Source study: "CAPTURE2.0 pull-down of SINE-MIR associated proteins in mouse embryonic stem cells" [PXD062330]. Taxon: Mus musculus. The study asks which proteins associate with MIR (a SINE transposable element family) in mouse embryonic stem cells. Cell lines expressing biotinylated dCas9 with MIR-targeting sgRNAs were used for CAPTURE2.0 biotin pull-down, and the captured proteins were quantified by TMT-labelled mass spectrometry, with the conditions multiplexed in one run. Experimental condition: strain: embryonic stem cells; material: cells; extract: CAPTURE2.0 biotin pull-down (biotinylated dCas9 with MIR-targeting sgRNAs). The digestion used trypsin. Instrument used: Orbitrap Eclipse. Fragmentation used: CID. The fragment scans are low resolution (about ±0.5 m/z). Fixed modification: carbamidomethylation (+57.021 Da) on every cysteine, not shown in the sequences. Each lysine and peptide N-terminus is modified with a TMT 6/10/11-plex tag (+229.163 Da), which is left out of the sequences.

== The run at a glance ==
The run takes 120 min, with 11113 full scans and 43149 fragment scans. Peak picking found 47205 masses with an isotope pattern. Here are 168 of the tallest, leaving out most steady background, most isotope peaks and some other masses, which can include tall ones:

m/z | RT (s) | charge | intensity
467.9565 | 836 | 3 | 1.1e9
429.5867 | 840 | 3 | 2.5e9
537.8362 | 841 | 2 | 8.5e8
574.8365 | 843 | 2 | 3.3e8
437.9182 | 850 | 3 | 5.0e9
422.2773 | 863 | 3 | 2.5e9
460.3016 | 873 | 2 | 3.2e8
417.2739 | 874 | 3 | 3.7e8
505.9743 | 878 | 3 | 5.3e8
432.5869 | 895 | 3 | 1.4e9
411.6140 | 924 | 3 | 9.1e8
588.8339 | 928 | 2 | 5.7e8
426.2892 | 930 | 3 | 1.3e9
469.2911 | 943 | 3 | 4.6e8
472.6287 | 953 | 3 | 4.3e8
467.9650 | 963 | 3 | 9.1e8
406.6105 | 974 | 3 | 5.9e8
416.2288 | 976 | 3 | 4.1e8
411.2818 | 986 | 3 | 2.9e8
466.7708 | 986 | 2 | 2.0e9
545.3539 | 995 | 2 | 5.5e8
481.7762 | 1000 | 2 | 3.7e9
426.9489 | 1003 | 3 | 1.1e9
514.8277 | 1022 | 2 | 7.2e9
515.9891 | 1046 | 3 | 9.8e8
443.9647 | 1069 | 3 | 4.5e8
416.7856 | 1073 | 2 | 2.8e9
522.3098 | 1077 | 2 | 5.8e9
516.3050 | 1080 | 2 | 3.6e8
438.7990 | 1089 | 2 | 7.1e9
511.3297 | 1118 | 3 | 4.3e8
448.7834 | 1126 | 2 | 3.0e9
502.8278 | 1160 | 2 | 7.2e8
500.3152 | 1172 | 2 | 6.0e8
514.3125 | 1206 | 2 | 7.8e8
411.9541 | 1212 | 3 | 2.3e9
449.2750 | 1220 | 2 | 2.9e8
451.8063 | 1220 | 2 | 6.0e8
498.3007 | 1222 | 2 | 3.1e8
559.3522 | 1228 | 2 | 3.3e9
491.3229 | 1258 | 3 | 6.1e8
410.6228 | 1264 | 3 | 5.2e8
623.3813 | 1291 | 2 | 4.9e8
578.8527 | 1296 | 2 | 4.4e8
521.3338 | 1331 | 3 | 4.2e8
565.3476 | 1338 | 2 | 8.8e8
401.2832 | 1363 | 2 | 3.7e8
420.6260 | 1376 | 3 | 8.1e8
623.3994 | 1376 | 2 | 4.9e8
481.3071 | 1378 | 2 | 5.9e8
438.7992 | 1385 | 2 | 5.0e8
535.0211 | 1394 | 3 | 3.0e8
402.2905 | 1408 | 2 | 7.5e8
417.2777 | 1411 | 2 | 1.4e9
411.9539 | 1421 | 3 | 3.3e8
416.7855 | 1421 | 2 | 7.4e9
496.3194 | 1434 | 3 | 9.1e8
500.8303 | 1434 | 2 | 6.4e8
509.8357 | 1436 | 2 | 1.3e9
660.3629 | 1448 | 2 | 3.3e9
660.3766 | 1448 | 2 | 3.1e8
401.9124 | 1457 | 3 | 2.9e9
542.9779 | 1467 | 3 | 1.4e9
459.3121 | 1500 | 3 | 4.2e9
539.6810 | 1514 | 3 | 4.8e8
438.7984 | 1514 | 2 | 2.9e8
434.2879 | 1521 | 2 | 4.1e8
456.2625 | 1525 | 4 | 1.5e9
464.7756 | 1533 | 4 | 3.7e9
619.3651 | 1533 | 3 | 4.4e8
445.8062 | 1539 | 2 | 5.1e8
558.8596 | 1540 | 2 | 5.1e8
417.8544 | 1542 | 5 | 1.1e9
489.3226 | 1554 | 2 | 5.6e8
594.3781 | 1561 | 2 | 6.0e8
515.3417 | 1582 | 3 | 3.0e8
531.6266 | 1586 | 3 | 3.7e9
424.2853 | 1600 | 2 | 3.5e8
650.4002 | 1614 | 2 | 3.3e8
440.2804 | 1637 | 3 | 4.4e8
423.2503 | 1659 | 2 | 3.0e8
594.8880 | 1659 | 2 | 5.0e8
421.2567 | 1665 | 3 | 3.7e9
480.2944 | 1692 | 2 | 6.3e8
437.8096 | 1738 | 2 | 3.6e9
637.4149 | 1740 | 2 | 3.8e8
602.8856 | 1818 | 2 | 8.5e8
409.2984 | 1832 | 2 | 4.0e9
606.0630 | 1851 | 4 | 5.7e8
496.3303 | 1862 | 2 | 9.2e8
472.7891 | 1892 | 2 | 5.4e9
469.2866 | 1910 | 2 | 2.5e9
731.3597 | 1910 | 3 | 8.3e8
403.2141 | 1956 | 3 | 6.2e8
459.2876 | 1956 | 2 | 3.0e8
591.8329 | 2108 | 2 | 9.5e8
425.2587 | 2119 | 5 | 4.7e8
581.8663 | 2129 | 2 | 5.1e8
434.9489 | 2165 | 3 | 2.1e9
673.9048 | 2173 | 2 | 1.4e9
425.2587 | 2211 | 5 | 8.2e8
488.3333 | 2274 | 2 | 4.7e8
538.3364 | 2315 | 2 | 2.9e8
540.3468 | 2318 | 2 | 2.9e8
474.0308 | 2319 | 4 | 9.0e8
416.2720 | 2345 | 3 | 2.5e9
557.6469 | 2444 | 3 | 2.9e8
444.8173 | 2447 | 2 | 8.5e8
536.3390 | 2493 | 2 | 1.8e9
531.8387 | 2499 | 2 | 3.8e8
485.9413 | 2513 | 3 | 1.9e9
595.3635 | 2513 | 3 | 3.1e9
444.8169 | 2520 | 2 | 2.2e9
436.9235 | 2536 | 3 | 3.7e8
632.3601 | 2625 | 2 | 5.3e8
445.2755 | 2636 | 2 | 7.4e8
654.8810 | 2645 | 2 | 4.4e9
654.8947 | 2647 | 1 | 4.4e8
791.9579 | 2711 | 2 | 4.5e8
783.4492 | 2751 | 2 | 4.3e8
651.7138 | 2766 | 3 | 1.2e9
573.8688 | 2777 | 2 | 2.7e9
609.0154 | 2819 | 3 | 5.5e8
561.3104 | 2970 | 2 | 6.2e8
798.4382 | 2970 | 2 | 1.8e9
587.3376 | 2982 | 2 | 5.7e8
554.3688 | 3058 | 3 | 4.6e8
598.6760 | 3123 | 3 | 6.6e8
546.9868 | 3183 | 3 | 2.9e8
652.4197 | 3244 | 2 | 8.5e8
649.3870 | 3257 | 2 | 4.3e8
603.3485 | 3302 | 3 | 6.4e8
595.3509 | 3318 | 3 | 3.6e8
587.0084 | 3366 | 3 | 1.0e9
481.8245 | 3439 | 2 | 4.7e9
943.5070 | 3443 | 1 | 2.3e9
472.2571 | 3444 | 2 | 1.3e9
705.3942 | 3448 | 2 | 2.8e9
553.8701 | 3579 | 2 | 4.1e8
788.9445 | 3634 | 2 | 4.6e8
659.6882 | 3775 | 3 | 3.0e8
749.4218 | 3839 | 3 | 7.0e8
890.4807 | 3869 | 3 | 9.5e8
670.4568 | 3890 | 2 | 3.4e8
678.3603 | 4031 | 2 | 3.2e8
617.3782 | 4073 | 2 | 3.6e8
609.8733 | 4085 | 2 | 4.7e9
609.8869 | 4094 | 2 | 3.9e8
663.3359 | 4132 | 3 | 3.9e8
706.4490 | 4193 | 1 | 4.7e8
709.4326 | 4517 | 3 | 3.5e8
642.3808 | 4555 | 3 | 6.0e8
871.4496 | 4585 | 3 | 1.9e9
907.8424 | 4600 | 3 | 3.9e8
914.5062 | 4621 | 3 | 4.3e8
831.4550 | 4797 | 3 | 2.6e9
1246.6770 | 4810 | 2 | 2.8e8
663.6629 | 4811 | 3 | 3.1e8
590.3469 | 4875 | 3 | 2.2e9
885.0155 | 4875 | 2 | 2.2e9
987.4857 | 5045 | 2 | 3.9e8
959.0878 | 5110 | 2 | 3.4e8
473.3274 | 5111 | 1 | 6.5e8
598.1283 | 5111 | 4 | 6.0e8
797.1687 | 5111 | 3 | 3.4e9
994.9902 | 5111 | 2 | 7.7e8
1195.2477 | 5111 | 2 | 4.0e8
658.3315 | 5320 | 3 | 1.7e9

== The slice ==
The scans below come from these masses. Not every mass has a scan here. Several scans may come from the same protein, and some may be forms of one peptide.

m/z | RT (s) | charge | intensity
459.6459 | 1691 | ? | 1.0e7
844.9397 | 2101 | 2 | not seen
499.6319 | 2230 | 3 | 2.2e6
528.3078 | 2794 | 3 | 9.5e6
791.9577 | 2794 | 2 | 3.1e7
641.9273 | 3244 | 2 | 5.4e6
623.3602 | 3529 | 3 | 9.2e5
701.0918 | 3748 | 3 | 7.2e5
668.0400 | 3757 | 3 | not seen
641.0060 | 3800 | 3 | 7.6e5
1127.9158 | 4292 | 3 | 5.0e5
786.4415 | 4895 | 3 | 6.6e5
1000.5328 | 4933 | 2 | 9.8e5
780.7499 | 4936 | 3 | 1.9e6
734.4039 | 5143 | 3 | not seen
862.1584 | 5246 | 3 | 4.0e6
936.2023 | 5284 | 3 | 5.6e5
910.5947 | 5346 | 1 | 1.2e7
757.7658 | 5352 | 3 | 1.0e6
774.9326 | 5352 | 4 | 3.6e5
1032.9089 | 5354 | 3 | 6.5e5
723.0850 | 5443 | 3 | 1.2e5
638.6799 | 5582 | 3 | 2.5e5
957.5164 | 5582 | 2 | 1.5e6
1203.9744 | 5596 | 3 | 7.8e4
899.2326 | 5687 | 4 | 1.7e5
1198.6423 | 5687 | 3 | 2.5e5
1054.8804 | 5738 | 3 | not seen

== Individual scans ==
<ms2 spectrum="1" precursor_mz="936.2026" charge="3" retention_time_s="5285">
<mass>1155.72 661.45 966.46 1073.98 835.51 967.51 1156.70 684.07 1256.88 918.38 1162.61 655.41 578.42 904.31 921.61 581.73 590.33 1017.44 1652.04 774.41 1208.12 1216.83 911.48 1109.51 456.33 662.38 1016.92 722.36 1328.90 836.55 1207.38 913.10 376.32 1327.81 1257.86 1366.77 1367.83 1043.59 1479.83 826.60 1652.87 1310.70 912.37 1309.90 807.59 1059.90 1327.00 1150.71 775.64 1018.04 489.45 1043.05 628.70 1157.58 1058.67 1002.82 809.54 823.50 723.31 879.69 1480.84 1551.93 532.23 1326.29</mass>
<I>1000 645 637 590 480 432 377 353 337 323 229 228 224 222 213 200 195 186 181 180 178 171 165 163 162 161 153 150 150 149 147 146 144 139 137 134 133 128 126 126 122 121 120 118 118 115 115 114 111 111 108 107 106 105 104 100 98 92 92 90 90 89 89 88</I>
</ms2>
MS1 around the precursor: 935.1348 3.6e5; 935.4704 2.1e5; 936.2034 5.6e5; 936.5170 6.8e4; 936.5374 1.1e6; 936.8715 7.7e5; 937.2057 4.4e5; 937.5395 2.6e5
What it could be:
* YETVIMPVFGIATPFHIATIK, 0.99
Protein: FACT complex subunit SPT16 (Supt16h, Q920B9)
Marked peaks:
m/z 1155.72: y8
m/z 661.45: y4
m/z 966.46: b6
m/z 1073.98: b17^2
m/z 835.51: b5
m/z 967.51: b6+i
m/z 1156.70: y8+i
m/z 684.07: b10^2
m/z 1256.88: y9
m/z 1162.61: b8
m/z 655.41: y10-H2O^2 or b9^2
m/z 578.42: y8^2
m/z 590.33: y3
m/z 1017.44: b16^2
m/z 1652.04: b13
m/z 774.41: y5
m/z 911.48: y6
m/z 1109.51: b18^2
m/z 456.33: y6^2
m/z 662.38: y4+i
m/z 722.36: b4
m/z 836.55: b5+i
m/z 1207.38: b20-H2O^2 or y20^2
m/z 376.32: y1
m/z 1327.81: y10
m/z 1257.86: y9+i
m/z 1366.77: b10
m/z 1367.83: b10+i
m/z 1043.59: y17^2
m/z 1479.83: b11
m/z 826.60: b13^2
m/z 1652.87: b13+i
m/z 912.37: y6+i
m/z 1150.71: b19-H2O^2
m/z 489.45: y2
m/z 1058.67: y7
m/z 723.31: b4+i
m/z 1480.84: b11+i

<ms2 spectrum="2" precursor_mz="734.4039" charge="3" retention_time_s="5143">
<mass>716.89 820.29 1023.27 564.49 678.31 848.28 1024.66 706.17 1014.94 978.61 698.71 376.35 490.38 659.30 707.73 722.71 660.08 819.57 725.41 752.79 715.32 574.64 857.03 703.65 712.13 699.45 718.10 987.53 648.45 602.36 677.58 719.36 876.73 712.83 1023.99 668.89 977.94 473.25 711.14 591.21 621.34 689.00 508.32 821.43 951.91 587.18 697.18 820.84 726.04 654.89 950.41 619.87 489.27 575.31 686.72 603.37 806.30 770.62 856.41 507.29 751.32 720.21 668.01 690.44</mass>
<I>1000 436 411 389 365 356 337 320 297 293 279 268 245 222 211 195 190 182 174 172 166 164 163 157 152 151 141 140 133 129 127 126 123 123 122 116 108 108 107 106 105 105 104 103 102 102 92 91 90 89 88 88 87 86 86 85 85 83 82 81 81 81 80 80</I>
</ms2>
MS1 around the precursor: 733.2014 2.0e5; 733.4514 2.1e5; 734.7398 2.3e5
What it could be:
* GMVFSINLGFSDLTNK, 0.90
Protein: FACT complex subunit SPT16 (Supt16h, Q920B9)
Marked peaks:
m/z 978.61: b7
m/z 376.35: y1
m/z 490.38: y2
m/z 819.57: y5
m/z 648.45: b10^2
m/z 726.04: y11^2
m/z 806.30: b13^2
m/z 751.32: b5

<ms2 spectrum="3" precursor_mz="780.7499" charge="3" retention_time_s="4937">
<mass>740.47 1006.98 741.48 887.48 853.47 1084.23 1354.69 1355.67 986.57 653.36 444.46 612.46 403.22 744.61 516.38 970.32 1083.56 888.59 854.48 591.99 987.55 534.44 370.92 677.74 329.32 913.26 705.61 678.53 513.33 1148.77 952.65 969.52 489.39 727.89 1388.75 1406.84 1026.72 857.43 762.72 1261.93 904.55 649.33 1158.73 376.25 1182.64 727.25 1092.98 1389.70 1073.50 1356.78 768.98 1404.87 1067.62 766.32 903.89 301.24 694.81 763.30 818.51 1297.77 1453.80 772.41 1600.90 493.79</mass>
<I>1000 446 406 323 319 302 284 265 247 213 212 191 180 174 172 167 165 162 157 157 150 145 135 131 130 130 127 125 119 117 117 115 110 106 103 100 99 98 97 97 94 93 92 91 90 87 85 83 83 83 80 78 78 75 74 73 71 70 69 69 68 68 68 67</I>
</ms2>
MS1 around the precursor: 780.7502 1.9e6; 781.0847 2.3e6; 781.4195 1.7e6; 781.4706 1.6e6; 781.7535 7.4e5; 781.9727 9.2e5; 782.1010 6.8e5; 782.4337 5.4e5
What it could be:
* VPSVQFVGDDDVLSHILDR, 0.99
Protein: Origin recognition complex subunit 2 (Orc2, Q60862)
Marked peaks:
m/z 740.47: y6 or b5
m/z 1006.98: y18^2
m/z 887.48: b6
m/z 853.47: y7
m/z 1354.69: y12
m/z 1355.67: y12+i
m/z 986.57: b7
m/z 653.36: y5
m/z 444.46: b6^2
m/z 612.46: b4
m/z 403.22: y3
m/z 744.61: b12^2
m/z 516.38: y4
m/z 1083.56: b18^2
m/z 888.59: b6+i
m/z 854.48: y7+i
m/z 591.99: y10^2
m/z 987.55: b7+i
m/z 534.44: y9^2 or y14^3
m/z 370.92: y6^2 or b5^2
m/z 677.74: y12^2
m/z 329.32: b1
m/z 913.26: b15^2
m/z 513.33: b3
m/z 952.65: y8
m/z 969.52: b16^2 or b7-NH3
m/z 1388.75: b11
m/z 649.33: y11^2
m/z 1158.73: b9
m/z 1182.64: y10
m/z 727.25: y13^2
m/z 1389.70: b11+i
m/z 1067.62: y9
m/z 903.89: b15-H2O^2
m/z 301.24: a1
m/z 694.81: b11^2
m/z 1297.77: y11
m/z 1453.80: y13
m/z 493.79: b7^2

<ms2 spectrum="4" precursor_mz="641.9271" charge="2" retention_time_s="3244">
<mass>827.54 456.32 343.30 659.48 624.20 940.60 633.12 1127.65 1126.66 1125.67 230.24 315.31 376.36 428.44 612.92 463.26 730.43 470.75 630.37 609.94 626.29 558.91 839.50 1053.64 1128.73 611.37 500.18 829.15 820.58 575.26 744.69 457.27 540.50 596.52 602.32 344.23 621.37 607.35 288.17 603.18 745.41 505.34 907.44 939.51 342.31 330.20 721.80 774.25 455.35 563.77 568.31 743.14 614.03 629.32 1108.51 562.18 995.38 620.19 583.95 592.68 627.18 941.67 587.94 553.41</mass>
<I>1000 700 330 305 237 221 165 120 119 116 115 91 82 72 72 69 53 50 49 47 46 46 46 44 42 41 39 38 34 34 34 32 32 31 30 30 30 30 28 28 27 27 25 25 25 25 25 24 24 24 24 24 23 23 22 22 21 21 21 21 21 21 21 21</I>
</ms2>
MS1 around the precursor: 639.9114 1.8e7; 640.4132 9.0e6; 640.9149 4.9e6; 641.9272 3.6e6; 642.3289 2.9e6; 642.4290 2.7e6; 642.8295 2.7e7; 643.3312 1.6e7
What it could be:
* LLPAPVSK, 0.99
Protein: Origin recognition complex subunit 2 (Orc2, Q60862)
Marked peaks:
m/z 827.54: y6
m/z 456.32: b2
m/z 343.30: b1
m/z 659.48: y4
m/z 940.60: y7
m/z 633.12: parent-H2O^2
m/z 315.31: a1
m/z 376.36: y1
m/z 428.44: a2
m/z 463.26: y2
m/z 730.43: y5
m/z 820.58: b6
m/z 457.27: b2+i
m/z 330.20: y4^2
m/z 941.67: y7+i
m/z 553.41: b3

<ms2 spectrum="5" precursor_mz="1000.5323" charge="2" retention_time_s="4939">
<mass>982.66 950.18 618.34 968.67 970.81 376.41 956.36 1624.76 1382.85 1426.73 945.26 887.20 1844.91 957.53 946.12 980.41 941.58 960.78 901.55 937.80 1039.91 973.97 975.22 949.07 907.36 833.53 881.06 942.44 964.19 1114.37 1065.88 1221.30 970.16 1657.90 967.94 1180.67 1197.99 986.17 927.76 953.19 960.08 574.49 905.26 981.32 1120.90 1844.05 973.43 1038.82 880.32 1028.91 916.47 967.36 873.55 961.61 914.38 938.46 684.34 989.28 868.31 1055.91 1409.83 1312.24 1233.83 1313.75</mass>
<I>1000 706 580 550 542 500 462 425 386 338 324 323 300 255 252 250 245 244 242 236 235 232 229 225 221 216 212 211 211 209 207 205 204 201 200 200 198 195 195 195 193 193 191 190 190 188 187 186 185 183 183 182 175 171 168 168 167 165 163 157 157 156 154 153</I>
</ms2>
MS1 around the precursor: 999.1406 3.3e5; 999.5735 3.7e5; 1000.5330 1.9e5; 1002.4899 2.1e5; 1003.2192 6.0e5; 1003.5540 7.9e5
What it could be:
* ICDVYNSVMDVVK, 0.95
Protein: FACT complex subunit SPT16 (Supt16h, Q920B9)
Marked peaks:
m/z 618.34: b3
m/z 376.41: y1
m/z 1624.76: b12
m/z 1382.85: y10
m/z 1426.73: b10
m/z 1657.90: y12
m/z 1180.67: b8
m/z 574.49: y3

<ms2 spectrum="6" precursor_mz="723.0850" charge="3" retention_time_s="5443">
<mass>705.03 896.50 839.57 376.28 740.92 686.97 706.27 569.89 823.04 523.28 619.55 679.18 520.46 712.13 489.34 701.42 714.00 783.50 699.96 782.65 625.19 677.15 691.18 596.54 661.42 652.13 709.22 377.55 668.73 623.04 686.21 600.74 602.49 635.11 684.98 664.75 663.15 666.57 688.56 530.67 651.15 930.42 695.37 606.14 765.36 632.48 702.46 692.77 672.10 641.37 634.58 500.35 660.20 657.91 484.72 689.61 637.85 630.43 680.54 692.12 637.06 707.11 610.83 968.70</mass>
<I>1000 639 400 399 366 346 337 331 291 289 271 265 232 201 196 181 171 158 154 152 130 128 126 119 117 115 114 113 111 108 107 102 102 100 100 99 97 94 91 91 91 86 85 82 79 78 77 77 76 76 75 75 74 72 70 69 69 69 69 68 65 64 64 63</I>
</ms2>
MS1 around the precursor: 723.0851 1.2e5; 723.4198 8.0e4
What it could be:
* SSLLPAAVAVVDEYFK, 0.90
Protein: Zinc finger BED domain-containing protein 6 (Zbed6, D2EAC2)
Marked peaks:
m/z 896.50: b15^2
m/z 376.28: y1
m/z 569.89: b10^2
m/z 823.04: b14^2
m/z 523.28: y2
m/z 619.55: b11^2
m/z 520.46: b9^2
m/z 489.34: a3
m/z 677.15: b12^2
m/z 686.21: y3
m/z 930.42: y5
m/z 484.72: b8^2
m/z 630.43: b4
m/z 968.70: b8

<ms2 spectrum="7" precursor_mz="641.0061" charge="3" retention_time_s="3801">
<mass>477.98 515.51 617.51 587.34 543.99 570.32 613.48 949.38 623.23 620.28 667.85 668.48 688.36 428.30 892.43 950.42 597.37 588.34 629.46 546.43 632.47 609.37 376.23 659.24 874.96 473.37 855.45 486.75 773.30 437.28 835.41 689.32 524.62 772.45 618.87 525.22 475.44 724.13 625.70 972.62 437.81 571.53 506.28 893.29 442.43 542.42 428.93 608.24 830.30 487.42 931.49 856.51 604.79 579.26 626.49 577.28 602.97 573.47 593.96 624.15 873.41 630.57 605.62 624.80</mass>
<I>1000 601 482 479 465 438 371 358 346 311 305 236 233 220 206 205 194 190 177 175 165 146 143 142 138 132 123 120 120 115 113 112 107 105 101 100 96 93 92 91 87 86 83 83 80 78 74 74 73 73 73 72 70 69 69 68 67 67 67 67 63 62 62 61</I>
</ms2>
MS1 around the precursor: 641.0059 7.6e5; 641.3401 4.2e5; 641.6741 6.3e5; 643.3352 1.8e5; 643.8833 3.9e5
What it could be:
* DVTNLTVGGFTPMSPR, 0.99
Protein: Transcription elongation factor SPT5 (Supt5h, O55201)
Marked peaks:
m/z 515.51: b8^2
m/z 617.51: b10^2
m/z 587.34: y5
m/z 543.99: b9^2
m/z 949.38: y9
m/z 667.85: b11^2
m/z 688.36: y6
m/z 892.43: y8
m/z 950.42: y9+i
m/z 588.34: y5+i
m/z 855.45: b6-H2O
m/z 835.41: y7
m/z 689.32: y6+i
m/z 772.45: b5
m/z 525.22: y10^2
m/z 475.44: y9^2
m/z 972.62: b7
m/z 506.28: b8-H2O^2
m/z 893.29: y8+i
m/z 873.41: b6

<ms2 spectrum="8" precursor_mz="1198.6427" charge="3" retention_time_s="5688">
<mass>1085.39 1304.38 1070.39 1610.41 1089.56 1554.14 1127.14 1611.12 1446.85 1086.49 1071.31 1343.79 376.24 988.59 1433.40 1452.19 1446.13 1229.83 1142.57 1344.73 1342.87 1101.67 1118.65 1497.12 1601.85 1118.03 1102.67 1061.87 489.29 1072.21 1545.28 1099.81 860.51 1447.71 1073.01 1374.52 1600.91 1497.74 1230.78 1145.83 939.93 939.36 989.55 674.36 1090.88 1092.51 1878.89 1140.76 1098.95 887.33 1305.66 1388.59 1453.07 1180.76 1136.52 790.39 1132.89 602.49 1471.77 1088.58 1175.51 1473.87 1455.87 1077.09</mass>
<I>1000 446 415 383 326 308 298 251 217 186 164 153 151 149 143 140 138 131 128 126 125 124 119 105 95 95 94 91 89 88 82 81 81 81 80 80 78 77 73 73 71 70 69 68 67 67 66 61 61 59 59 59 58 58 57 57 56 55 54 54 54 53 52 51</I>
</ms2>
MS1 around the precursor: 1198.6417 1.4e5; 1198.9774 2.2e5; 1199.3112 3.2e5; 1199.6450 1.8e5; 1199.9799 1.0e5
What it could be:
* TLMVDPTQEVQENYNFLLQLQEELLK, 0.99
Protein: FACT complex subunit SPT16 (Supt16h, Q920B9)
Marked peaks:
m/z 1304.38: y19^2
m/z 1070.39: b16^2
m/z 1343.79: b10
m/z 376.24: y1
m/z 988.59: y6
m/z 1229.83: y8
m/z 1344.73: b10+i
m/z 1342.87: y9
m/z 1101.67: y7
m/z 1497.12: b23^2
m/z 1102.67: y7+i
m/z 489.29: y2
m/z 860.51: y5
m/z 1230.78: y8+i
m/z 939.36: b14^2
m/z 989.55: y6+i
m/z 674.36: b4
m/z 602.49: y3
m/z 1471.77: b11
m/z 1455.87: y10

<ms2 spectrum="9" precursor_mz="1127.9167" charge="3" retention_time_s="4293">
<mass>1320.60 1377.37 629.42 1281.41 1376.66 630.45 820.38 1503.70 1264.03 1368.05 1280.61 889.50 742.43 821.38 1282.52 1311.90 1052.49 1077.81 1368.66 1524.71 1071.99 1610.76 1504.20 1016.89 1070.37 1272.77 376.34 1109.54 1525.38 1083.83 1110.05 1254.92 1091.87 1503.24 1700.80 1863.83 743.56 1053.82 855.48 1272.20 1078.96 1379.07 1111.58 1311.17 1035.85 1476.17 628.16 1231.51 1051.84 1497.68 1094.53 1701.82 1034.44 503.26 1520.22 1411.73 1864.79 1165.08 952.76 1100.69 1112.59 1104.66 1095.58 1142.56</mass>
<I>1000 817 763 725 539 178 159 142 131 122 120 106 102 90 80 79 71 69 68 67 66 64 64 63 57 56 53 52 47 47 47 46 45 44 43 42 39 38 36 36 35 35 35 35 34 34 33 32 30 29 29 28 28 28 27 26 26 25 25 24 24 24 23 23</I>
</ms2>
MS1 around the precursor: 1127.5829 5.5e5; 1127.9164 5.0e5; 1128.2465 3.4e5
What it could be:
* SSVGETVYGGSDELSDDITQQQLLPGVK selected as M+1, 0.35
* SSVGETVYGGSDELSDDITQQQ(deam)LLPGVK, 0.25
* SSVGETVYGGSDELSDDITQQ(deam)QLLPGVK, 0.20
* SSVGETVYGGSDELSDDITQ(deam)QQLLPGVK, 0.10
Protein: Transcription elongation factor SPT5 (Supt5h, O55201)
Marked peaks (first sequence):
m/z 1320.60: b23^2
m/z 629.42: y4
m/z 1376.66: b24^2
m/z 630.45: y4+i
m/z 1503.70: b27^2
m/z 1264.03: b22^2
m/z 1368.05: b24-H2O^2 or b24-NH3^2
m/z 889.50: b7
m/z 742.43: y5
m/z 1052.49: b8
m/z 1368.66: b12
m/z 1610.76: b14
m/z 376.34: y1
m/z 1109.54: b9
m/z 743.56: y5+i
m/z 855.48: y6
m/z 1111.58: y8
m/z 1311.17: b23-H2O^2
m/z 1497.68: b13
m/z 1034.44: b8-H2O
m/z 503.26: b3
m/z 1165.08: y20^2
m/z 1112.59: y8+i

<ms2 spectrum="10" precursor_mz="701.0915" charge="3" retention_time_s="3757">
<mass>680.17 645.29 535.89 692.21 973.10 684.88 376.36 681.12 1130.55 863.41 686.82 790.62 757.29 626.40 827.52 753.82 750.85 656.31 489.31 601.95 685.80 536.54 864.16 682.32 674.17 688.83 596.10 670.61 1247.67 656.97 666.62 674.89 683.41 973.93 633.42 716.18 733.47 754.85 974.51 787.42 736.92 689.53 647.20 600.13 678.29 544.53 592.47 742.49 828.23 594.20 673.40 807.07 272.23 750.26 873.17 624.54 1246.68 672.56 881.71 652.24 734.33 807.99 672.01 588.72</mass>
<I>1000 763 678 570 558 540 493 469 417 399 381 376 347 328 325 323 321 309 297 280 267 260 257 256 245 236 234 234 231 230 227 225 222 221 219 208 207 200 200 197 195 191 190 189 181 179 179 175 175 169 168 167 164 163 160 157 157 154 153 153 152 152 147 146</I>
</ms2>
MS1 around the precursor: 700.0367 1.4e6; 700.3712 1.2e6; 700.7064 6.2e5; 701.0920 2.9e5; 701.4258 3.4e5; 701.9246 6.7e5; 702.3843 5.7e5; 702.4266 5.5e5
What it could be:
* KAEPADLQGMLLK, 0.99
Protein: Zinc finger protein 423 (Znf423, Q80TS5)
Marked peaks:
m/z 535.89: b6^2
m/z 684.88: b9^2
m/z 376.36: y1
m/z 863.41: b12^2
m/z 790.62: y5
m/z 750.85: b10^2
m/z 656.31: b8^2
m/z 489.31: y2
m/z 733.47: y4
m/z 787.42: b3
m/z 592.47: b7^2
m/z 807.07: b11^2

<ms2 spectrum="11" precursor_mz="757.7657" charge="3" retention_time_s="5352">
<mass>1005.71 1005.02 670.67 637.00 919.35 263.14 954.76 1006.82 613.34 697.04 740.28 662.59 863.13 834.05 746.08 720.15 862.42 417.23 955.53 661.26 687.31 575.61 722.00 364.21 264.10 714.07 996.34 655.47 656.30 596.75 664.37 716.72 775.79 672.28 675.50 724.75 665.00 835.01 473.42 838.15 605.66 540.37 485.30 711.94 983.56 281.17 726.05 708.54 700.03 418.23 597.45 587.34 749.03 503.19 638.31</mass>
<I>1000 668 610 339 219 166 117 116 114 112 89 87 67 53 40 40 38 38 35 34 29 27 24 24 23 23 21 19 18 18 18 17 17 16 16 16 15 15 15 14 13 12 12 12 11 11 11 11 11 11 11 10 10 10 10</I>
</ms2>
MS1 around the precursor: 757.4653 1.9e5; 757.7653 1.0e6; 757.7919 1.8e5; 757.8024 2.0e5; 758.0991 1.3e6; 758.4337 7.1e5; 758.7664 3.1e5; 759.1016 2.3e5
What it could be:
* KYETVIMPVFGIATPF, 0.99
Protein: FACT complex subunit SPT16 (Supt16h, Q920B9)
Marked peaks:
m/z 1005.02: b14^2
m/z 919.35: b12^2
m/z 263.14: y2
m/z 954.76: b13^2
m/z 662.59: b7^2
m/z 364.21: y3

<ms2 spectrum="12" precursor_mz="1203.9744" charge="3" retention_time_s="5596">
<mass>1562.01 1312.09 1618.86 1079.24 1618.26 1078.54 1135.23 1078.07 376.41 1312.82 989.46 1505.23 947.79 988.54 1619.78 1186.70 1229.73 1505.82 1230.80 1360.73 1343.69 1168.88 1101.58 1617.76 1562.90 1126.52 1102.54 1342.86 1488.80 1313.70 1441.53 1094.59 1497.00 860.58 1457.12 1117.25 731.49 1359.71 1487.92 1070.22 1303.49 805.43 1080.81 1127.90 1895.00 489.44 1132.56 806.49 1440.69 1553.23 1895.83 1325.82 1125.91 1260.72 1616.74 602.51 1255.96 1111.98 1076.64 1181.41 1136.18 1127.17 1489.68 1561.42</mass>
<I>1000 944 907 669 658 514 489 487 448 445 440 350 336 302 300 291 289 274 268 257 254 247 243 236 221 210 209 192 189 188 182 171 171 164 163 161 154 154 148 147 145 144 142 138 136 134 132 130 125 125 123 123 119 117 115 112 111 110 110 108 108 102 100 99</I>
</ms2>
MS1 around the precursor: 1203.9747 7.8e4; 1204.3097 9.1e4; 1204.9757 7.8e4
Compared with scan 8, this peptide measures about 16.00 Da heavier. Shared peaks include scan 8's y1, y2, y3, y5, y6, y7, y8 and y9. Moved by the same mass, divided by the ion's charge: scan 8's b10 to 1359.71, b11 to 1487.92, b14^2 to 947.79, b16^2 to 1078.07, b23^2 to 1505.23.
What it could be:
* TLM(ox)VDPTQEVQENYNFLLQLQEELLK, 0.99
Protein: FACT complex subunit SPT16 (Supt16h, Q920B9)
Marked peaks:
m/z 1312.09: b20^2
m/z 1618.26: b25^2
m/z 1078.07: b16^2
m/z 376.41: y1
m/z 1505.23: b23^2
m/z 947.79: b14^2
m/z 988.54: y6
m/z 1229.73: y8
m/z 1230.80: y8+i
m/z 1101.58: y7
m/z 1126.52: y16^2
m/z 1102.54: y7+i
m/z 1342.86: y9
m/z 860.58: y5
m/z 1117.25: y16-H2O^2
m/z 731.49: y4
m/z 1359.71: b10
m/z 1487.92: b11
m/z 805.43: b5
m/z 489.44: y2
m/z 1440.69: b22^2
m/z 1325.82: y9-NH3
m/z 1260.72: b9
m/z 1616.74: b12
m/z 602.51: y3
m/z 1561.42: b24^2

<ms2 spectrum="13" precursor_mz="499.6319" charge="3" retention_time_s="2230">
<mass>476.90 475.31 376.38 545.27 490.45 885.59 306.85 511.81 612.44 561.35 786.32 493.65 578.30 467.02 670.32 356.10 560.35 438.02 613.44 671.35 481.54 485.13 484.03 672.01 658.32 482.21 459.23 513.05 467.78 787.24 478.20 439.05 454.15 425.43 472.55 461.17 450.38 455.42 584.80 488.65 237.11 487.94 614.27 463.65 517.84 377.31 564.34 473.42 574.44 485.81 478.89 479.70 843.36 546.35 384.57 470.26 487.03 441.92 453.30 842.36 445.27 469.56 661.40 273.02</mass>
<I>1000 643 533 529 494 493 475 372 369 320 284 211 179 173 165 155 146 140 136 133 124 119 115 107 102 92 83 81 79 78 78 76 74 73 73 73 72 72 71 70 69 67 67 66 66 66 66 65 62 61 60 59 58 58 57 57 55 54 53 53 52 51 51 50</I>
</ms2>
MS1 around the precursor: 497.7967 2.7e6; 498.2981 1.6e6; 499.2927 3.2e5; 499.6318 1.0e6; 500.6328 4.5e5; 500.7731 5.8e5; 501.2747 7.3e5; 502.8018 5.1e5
What it could be:
* EADLQVHVK, 0.99
Protein: Zinc finger protein 423 (Znf423, Q80TS5)
Marked peaks:
m/z 476.90: y6^2
m/z 475.31: y2
m/z 376.38: y1
m/z 545.27: b3
m/z 885.59: b6
m/z 306.85: y3^2
m/z 511.81: b7^2
m/z 612.44: y3
m/z 561.35: b8^2
m/z 786.32: b5
m/z 493.65: parent-H2O^3
m/z 356.10: y4^2
m/z 613.44: y3+i
m/z 658.32: b4
m/z 787.24: b5+i
m/z 377.31: y1+i
m/z 546.35: b3+i

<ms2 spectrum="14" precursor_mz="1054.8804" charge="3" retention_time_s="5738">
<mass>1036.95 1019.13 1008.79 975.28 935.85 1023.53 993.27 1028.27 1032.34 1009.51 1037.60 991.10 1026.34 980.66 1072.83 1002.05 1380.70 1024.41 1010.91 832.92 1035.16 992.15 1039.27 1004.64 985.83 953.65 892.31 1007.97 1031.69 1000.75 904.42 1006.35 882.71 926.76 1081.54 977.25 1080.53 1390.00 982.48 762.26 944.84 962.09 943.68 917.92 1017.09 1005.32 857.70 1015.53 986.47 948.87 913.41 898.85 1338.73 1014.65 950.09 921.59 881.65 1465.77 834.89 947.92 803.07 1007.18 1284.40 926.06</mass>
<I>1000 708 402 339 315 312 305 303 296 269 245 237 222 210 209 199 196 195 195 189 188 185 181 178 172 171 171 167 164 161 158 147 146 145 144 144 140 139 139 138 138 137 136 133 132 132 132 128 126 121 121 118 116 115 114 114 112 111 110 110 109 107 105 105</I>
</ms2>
What it could be:
* NAADLYFSLLQGFINSVGDSTQESK, 0.90
Protein: BRO1 domain-containing protein BROX (Brox, Q8K2Q7)
Marked peaks:
m/z 1023.53: y7
m/z 1380.70: y11
m/z 892.31: b14^2
m/z 1080.53: y8
m/z 762.26: b12^2
m/z 913.41: y15^2
m/z 1465.77: b11

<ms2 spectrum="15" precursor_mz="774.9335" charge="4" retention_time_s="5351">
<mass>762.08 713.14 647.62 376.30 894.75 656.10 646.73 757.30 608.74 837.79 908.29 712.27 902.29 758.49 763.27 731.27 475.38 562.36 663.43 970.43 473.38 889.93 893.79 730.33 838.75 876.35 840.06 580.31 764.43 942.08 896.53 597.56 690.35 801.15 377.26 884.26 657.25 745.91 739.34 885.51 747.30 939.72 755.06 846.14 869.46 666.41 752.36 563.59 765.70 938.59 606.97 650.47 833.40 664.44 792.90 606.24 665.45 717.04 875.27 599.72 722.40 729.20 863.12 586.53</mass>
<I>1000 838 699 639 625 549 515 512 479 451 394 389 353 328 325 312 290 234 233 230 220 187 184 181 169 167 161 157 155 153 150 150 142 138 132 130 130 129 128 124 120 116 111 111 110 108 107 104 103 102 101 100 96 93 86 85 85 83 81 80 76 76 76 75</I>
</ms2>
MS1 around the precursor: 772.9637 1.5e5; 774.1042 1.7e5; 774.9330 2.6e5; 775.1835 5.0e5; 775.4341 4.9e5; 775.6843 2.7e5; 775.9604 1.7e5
What it could be:
* TYALFIGDTVLVDEDGPATILTSVK, 0.99
Protein: FACT complex subunit SPT16 (Supt16h, Q920B9)
Marked peaks:
m/z 762.08: b12^2
m/z 376.30: y1
m/z 837.79: y14^2
m/z 475.38: y2
m/z 562.36: y3
m/z 663.43: y4
m/z 377.26: y1+i
m/z 884.26: b14^2
m/z 938.59: b6
m/z 650.47: a4
m/z 664.44: y4+i
m/z 722.40: y12-NH3^2

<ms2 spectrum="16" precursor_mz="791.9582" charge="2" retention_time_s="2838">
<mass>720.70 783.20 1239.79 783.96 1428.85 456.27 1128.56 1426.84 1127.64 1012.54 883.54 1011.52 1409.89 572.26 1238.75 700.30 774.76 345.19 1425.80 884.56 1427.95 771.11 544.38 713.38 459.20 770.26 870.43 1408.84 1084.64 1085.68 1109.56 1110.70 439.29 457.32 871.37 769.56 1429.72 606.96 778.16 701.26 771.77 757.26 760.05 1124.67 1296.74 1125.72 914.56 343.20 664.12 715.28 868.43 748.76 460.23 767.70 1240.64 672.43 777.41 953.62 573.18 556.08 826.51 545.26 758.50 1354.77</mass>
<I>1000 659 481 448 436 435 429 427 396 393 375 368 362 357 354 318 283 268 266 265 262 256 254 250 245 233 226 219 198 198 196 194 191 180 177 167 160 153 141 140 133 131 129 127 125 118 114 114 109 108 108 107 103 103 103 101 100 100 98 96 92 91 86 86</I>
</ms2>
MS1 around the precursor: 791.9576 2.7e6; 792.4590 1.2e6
What it could be:
* IERIEQELPAR, 0.95
Protein: Neuronal pentraxin receptor (Nptxr, Q99J85)
Marked peaks:
m/z 783.20: parent-H2O^2
m/z 456.27: y4
m/z 1127.64: b7
m/z 713.38: y6
m/z 870.43: b5
m/z 1408.84: b10
m/z 1109.56: b7-H2O
m/z 439.29: y4-NH3
m/z 457.32: y4+i
m/z 343.20: y3 or b1

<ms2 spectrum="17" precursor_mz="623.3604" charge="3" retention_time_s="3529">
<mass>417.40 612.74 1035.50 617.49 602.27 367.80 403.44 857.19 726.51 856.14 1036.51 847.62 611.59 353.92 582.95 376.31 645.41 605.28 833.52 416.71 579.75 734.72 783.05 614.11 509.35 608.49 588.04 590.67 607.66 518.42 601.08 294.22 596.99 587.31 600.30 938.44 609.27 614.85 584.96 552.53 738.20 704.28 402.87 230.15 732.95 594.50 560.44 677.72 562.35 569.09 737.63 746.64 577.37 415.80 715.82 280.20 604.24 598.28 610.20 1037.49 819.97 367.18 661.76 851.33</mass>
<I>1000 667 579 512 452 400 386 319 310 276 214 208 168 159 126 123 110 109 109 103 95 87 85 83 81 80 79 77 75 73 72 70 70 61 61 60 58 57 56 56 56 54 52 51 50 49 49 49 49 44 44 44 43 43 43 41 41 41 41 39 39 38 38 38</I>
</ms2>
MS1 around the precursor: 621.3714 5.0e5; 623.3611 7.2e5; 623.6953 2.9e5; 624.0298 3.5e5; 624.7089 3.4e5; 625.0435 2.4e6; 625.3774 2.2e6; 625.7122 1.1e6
What it could be:
* KFVPSFSAEIER, 0.99
Protein: Origin recognition complex subunit 2 (Orc2, Q60862)
Marked peaks:
m/z 417.40: y3
m/z 1035.50: y9
m/z 617.49: y5
m/z 367.80: b2^2
m/z 726.51: b9^2
m/z 1036.51: y9+i
m/z 847.62: b11^2
m/z 582.95: b6^2
m/z 833.52: b3 or y7-H2O
m/z 734.72: b2
m/z 783.05: b10^2
m/z 509.35: y9-H2O^2 or b5^2
m/z 518.42: y9^2
m/z 938.44: y8

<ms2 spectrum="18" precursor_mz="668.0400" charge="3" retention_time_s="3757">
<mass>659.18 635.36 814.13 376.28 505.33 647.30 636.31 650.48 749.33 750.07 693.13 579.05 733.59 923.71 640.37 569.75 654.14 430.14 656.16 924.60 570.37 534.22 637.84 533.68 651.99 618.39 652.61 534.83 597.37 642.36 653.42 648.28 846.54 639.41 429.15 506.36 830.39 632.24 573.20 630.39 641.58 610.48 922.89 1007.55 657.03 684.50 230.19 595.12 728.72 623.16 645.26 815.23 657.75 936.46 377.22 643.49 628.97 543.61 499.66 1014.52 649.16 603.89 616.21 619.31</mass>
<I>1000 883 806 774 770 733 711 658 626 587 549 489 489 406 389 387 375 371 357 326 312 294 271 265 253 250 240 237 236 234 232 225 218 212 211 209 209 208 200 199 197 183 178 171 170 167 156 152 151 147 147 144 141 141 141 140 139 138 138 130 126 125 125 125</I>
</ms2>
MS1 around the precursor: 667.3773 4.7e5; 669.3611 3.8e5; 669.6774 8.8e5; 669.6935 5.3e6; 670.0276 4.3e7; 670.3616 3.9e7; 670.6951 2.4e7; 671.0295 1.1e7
What it could be:
* AEQTPELSALDLEK, 0.99
Protein: Msx2-interacting protein (Spen, Q62504)
Marked peaks:
m/z 659.18: b4
m/z 635.36: b10^2
m/z 814.13: b13^2
m/z 376.28: y1
m/z 505.33: y2
m/z 749.33: b12^2
m/z 693.13: b11^2
m/z 579.05: b9^2
m/z 733.59: y4
m/z 430.14: b2
m/z 618.39: y3
m/z 642.36: b4-NH3
m/z 846.54: y5
m/z 506.36: y2+i
m/z 377.22: y1+i
m/z 543.61: b8^2
m/z 499.66: b7^2
m/z 619.31: y3+i

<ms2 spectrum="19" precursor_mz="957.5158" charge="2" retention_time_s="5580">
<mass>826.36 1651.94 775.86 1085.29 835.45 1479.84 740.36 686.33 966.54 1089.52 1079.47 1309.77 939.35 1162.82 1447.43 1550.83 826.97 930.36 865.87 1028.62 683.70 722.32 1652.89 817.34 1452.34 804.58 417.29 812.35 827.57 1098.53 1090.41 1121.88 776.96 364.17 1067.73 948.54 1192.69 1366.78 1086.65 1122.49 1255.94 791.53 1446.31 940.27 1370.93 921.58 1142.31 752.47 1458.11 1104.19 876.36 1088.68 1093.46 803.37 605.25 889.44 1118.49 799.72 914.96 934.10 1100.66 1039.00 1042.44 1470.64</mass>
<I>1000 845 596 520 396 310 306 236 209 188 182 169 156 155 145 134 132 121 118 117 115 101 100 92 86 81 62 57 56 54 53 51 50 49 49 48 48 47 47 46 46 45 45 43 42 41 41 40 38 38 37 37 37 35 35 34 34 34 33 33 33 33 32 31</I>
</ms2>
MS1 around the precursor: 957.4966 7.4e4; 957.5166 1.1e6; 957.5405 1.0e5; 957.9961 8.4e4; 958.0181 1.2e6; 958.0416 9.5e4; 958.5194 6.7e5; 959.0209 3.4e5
Relative to scan 1, the neutral mass is about 892.57 Da lighter. Recurring here: scan 1's b4, b5, b6, b8, b10, b11 and b13. Shifted by that mass: that scan's y9 to 364.17 (y3 here).
What it could be:
* YETVIMPVFGIATPF, 0.99
Protein: FACT complex subunit SPT16 (Supt16h, Q920B9)
Marked peaks:
m/z 1651.94: b13
m/z 835.45: b5
m/z 1479.84: b11
m/z 966.54: b6
m/z 1079.47: y10
m/z 1309.77: b9
m/z 1162.82: b8
m/z 1550.83: b12
m/z 722.32: b4
m/z 1652.89: b13+i
m/z 817.34: b5-H2O
m/z 417.29: y4-H2O
m/z 364.17: y3
m/z 1192.69: y11
m/z 1366.78: b10
m/z 752.47: y7

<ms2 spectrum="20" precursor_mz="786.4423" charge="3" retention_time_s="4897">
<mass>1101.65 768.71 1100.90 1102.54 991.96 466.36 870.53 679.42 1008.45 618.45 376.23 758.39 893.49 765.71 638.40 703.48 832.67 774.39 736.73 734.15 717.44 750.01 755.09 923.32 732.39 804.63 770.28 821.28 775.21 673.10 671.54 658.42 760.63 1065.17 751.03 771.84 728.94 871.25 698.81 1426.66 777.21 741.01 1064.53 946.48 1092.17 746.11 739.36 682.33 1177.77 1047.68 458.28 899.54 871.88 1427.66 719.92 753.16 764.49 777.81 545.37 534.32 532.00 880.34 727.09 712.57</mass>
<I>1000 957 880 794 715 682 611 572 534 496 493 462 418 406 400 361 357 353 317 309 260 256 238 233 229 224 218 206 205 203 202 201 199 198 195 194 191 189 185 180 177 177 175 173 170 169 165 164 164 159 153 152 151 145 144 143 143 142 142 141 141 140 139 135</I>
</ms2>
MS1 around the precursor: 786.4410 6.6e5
Relative to scan 5, the neutral mass is about 357.26 Da heavier. Recurring here: that scan's b3, b10 and y1.
What it could be:
* ICDVYNSVMDVVKK, 0.99
Protein: FACT complex subunit SPT16 (Supt16h, Q920B9)
Marked peaks:
m/z 991.96: b13^2
m/z 466.36: y4^2
m/z 870.53: y11^2
m/z 1008.45: y13^2
m/z 618.45: b3
m/z 376.23: y1
m/z 832.67: y3
m/z 717.44: b4
m/z 821.28: y10^2
m/z 1426.66: b10
m/z 739.36: y9^2
m/z 682.33: y8^2
m/z 1177.77: y6
m/z 1427.66: b10+i
m/z 880.34: b5

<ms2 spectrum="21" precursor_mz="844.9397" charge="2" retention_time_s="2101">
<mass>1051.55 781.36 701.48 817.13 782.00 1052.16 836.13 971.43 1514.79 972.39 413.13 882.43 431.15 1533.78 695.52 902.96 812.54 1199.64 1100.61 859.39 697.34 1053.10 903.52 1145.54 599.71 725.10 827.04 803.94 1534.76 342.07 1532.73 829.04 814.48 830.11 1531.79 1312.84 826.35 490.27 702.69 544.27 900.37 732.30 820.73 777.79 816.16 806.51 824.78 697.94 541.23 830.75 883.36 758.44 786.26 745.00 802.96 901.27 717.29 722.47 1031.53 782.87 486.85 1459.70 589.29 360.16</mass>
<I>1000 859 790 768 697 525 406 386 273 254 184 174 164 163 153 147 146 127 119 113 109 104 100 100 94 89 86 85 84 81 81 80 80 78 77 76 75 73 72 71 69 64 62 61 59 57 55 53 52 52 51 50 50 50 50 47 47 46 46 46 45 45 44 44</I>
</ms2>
What it could be:
* ANENSNIQVLSDR, 0.90
Protein: Pre-mRNA 3'-end-processing factor FIP1 (Fip1l1, Q9D824)
Marked peaks:
m/z 836.13: parent-H2O^2
m/z 1514.79: b12
m/z 812.54: y7-H2O
m/z 1199.64: b9
m/z 1100.61: b8
m/z 859.39: b6
m/z 1145.54: y10
m/z 1312.84: b10
m/z 490.27: y4
m/z 544.27: b3
m/z 1031.53: y9
m/z 589.29: y5
m/z 360.16: y3-NH3

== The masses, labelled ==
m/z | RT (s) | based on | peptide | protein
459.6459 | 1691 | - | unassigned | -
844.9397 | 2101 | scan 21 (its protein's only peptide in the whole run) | ANENSNIQVLSDR | Fip1l1 (rests on one peptide)
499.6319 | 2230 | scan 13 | EADLQVHVK | Znf423
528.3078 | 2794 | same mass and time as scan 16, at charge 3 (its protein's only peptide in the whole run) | IERIEQELPAR | Nptxr (rests on one peptide)
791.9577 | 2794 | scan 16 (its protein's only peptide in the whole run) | IERIEQELPAR | Nptxr (rests on one peptide)
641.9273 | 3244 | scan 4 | LLPAPVSK | Orc2
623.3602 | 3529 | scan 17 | KFVPSFSAEIER | Orc2
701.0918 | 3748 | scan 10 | KAEPADLQGMLLK | Znf423
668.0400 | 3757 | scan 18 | AEQTPELSALDLEK | Spen
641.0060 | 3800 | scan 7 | DVTNLTVGGFTPMSPR | Supt5h
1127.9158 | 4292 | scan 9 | SSVGETVYGGSDELSDDITQQQLLPGVK selected as M+1 (modification uncertain) | Supt5h
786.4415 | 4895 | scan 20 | ICDVYNSVMDVVKK | Supt16h
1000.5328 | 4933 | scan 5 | ICDVYNSVMDVVK | Supt16h
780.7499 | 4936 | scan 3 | VPSVQFVGDDDVLSHILDR | Orc2
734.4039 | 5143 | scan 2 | GMVFSINLGFSDLTNK | Supt16h
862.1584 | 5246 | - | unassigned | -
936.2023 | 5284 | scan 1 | YETVIMPVFGIATPFHIATIK | Supt16h
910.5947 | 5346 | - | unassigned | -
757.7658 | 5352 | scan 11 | KYETVIMPVFGIATPF | Supt16h
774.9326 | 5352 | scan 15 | TYALFIGDTVLVDEDGPATILTSVK | Supt16h
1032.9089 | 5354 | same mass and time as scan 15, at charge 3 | TYALFIGDTVLVDEDGPATILTSVK | Supt16h
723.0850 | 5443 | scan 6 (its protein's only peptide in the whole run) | SSLLPAAVAVVDEYFK | Zbed6 (rests on one peptide)
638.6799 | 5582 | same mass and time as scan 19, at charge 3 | YETVIMPVFGIATPF | Supt16h
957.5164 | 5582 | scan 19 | YETVIMPVFGIATPF | Supt16h
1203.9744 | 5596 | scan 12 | TLM(ox)VDPTQEVQENYNFLLQLQEELLK | Supt16h
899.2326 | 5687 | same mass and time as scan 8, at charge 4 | TLMVDPTQEVQENYNFLLQLQEELLK | Supt16h
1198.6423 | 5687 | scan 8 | TLMVDPTQEVQENYNFLLQLQEELLK | Supt16h
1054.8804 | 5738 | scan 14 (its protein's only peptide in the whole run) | NAADLYFSLLQGFINSVGDSTQESK | Brox (rests on one peptide)

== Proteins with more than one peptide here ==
- Scans 1, 2, 5, 8, 11, 12, 15, 19 and 20: 8 peptides of FACT complex subunit SPT16 (Supt16h, Q920B9). These scans cover residues 289-314, 322-335, 374-389, 398-422 and 534-555 of its 1047 residues.
- Scans 3, 4 and 17: 3 peptides of Origin recognition complex subunit 2 (Orc2, Q60862). These scans cover residues 11-29, 216-223 and 277-288 of its 576 residues.
- Scans 7 and 9: 2 peptides of Transcription elongation factor SPT5 (Supt5h, O55201). These scans cover residues 146-173 and 651-666 of its 1082 residues.
- Scans 10 and 13: 2 peptides of Zinc finger protein 423 (Znf423, Q80TS5). These scans cover residues 770-778 and 860-872 of its 1292 residues.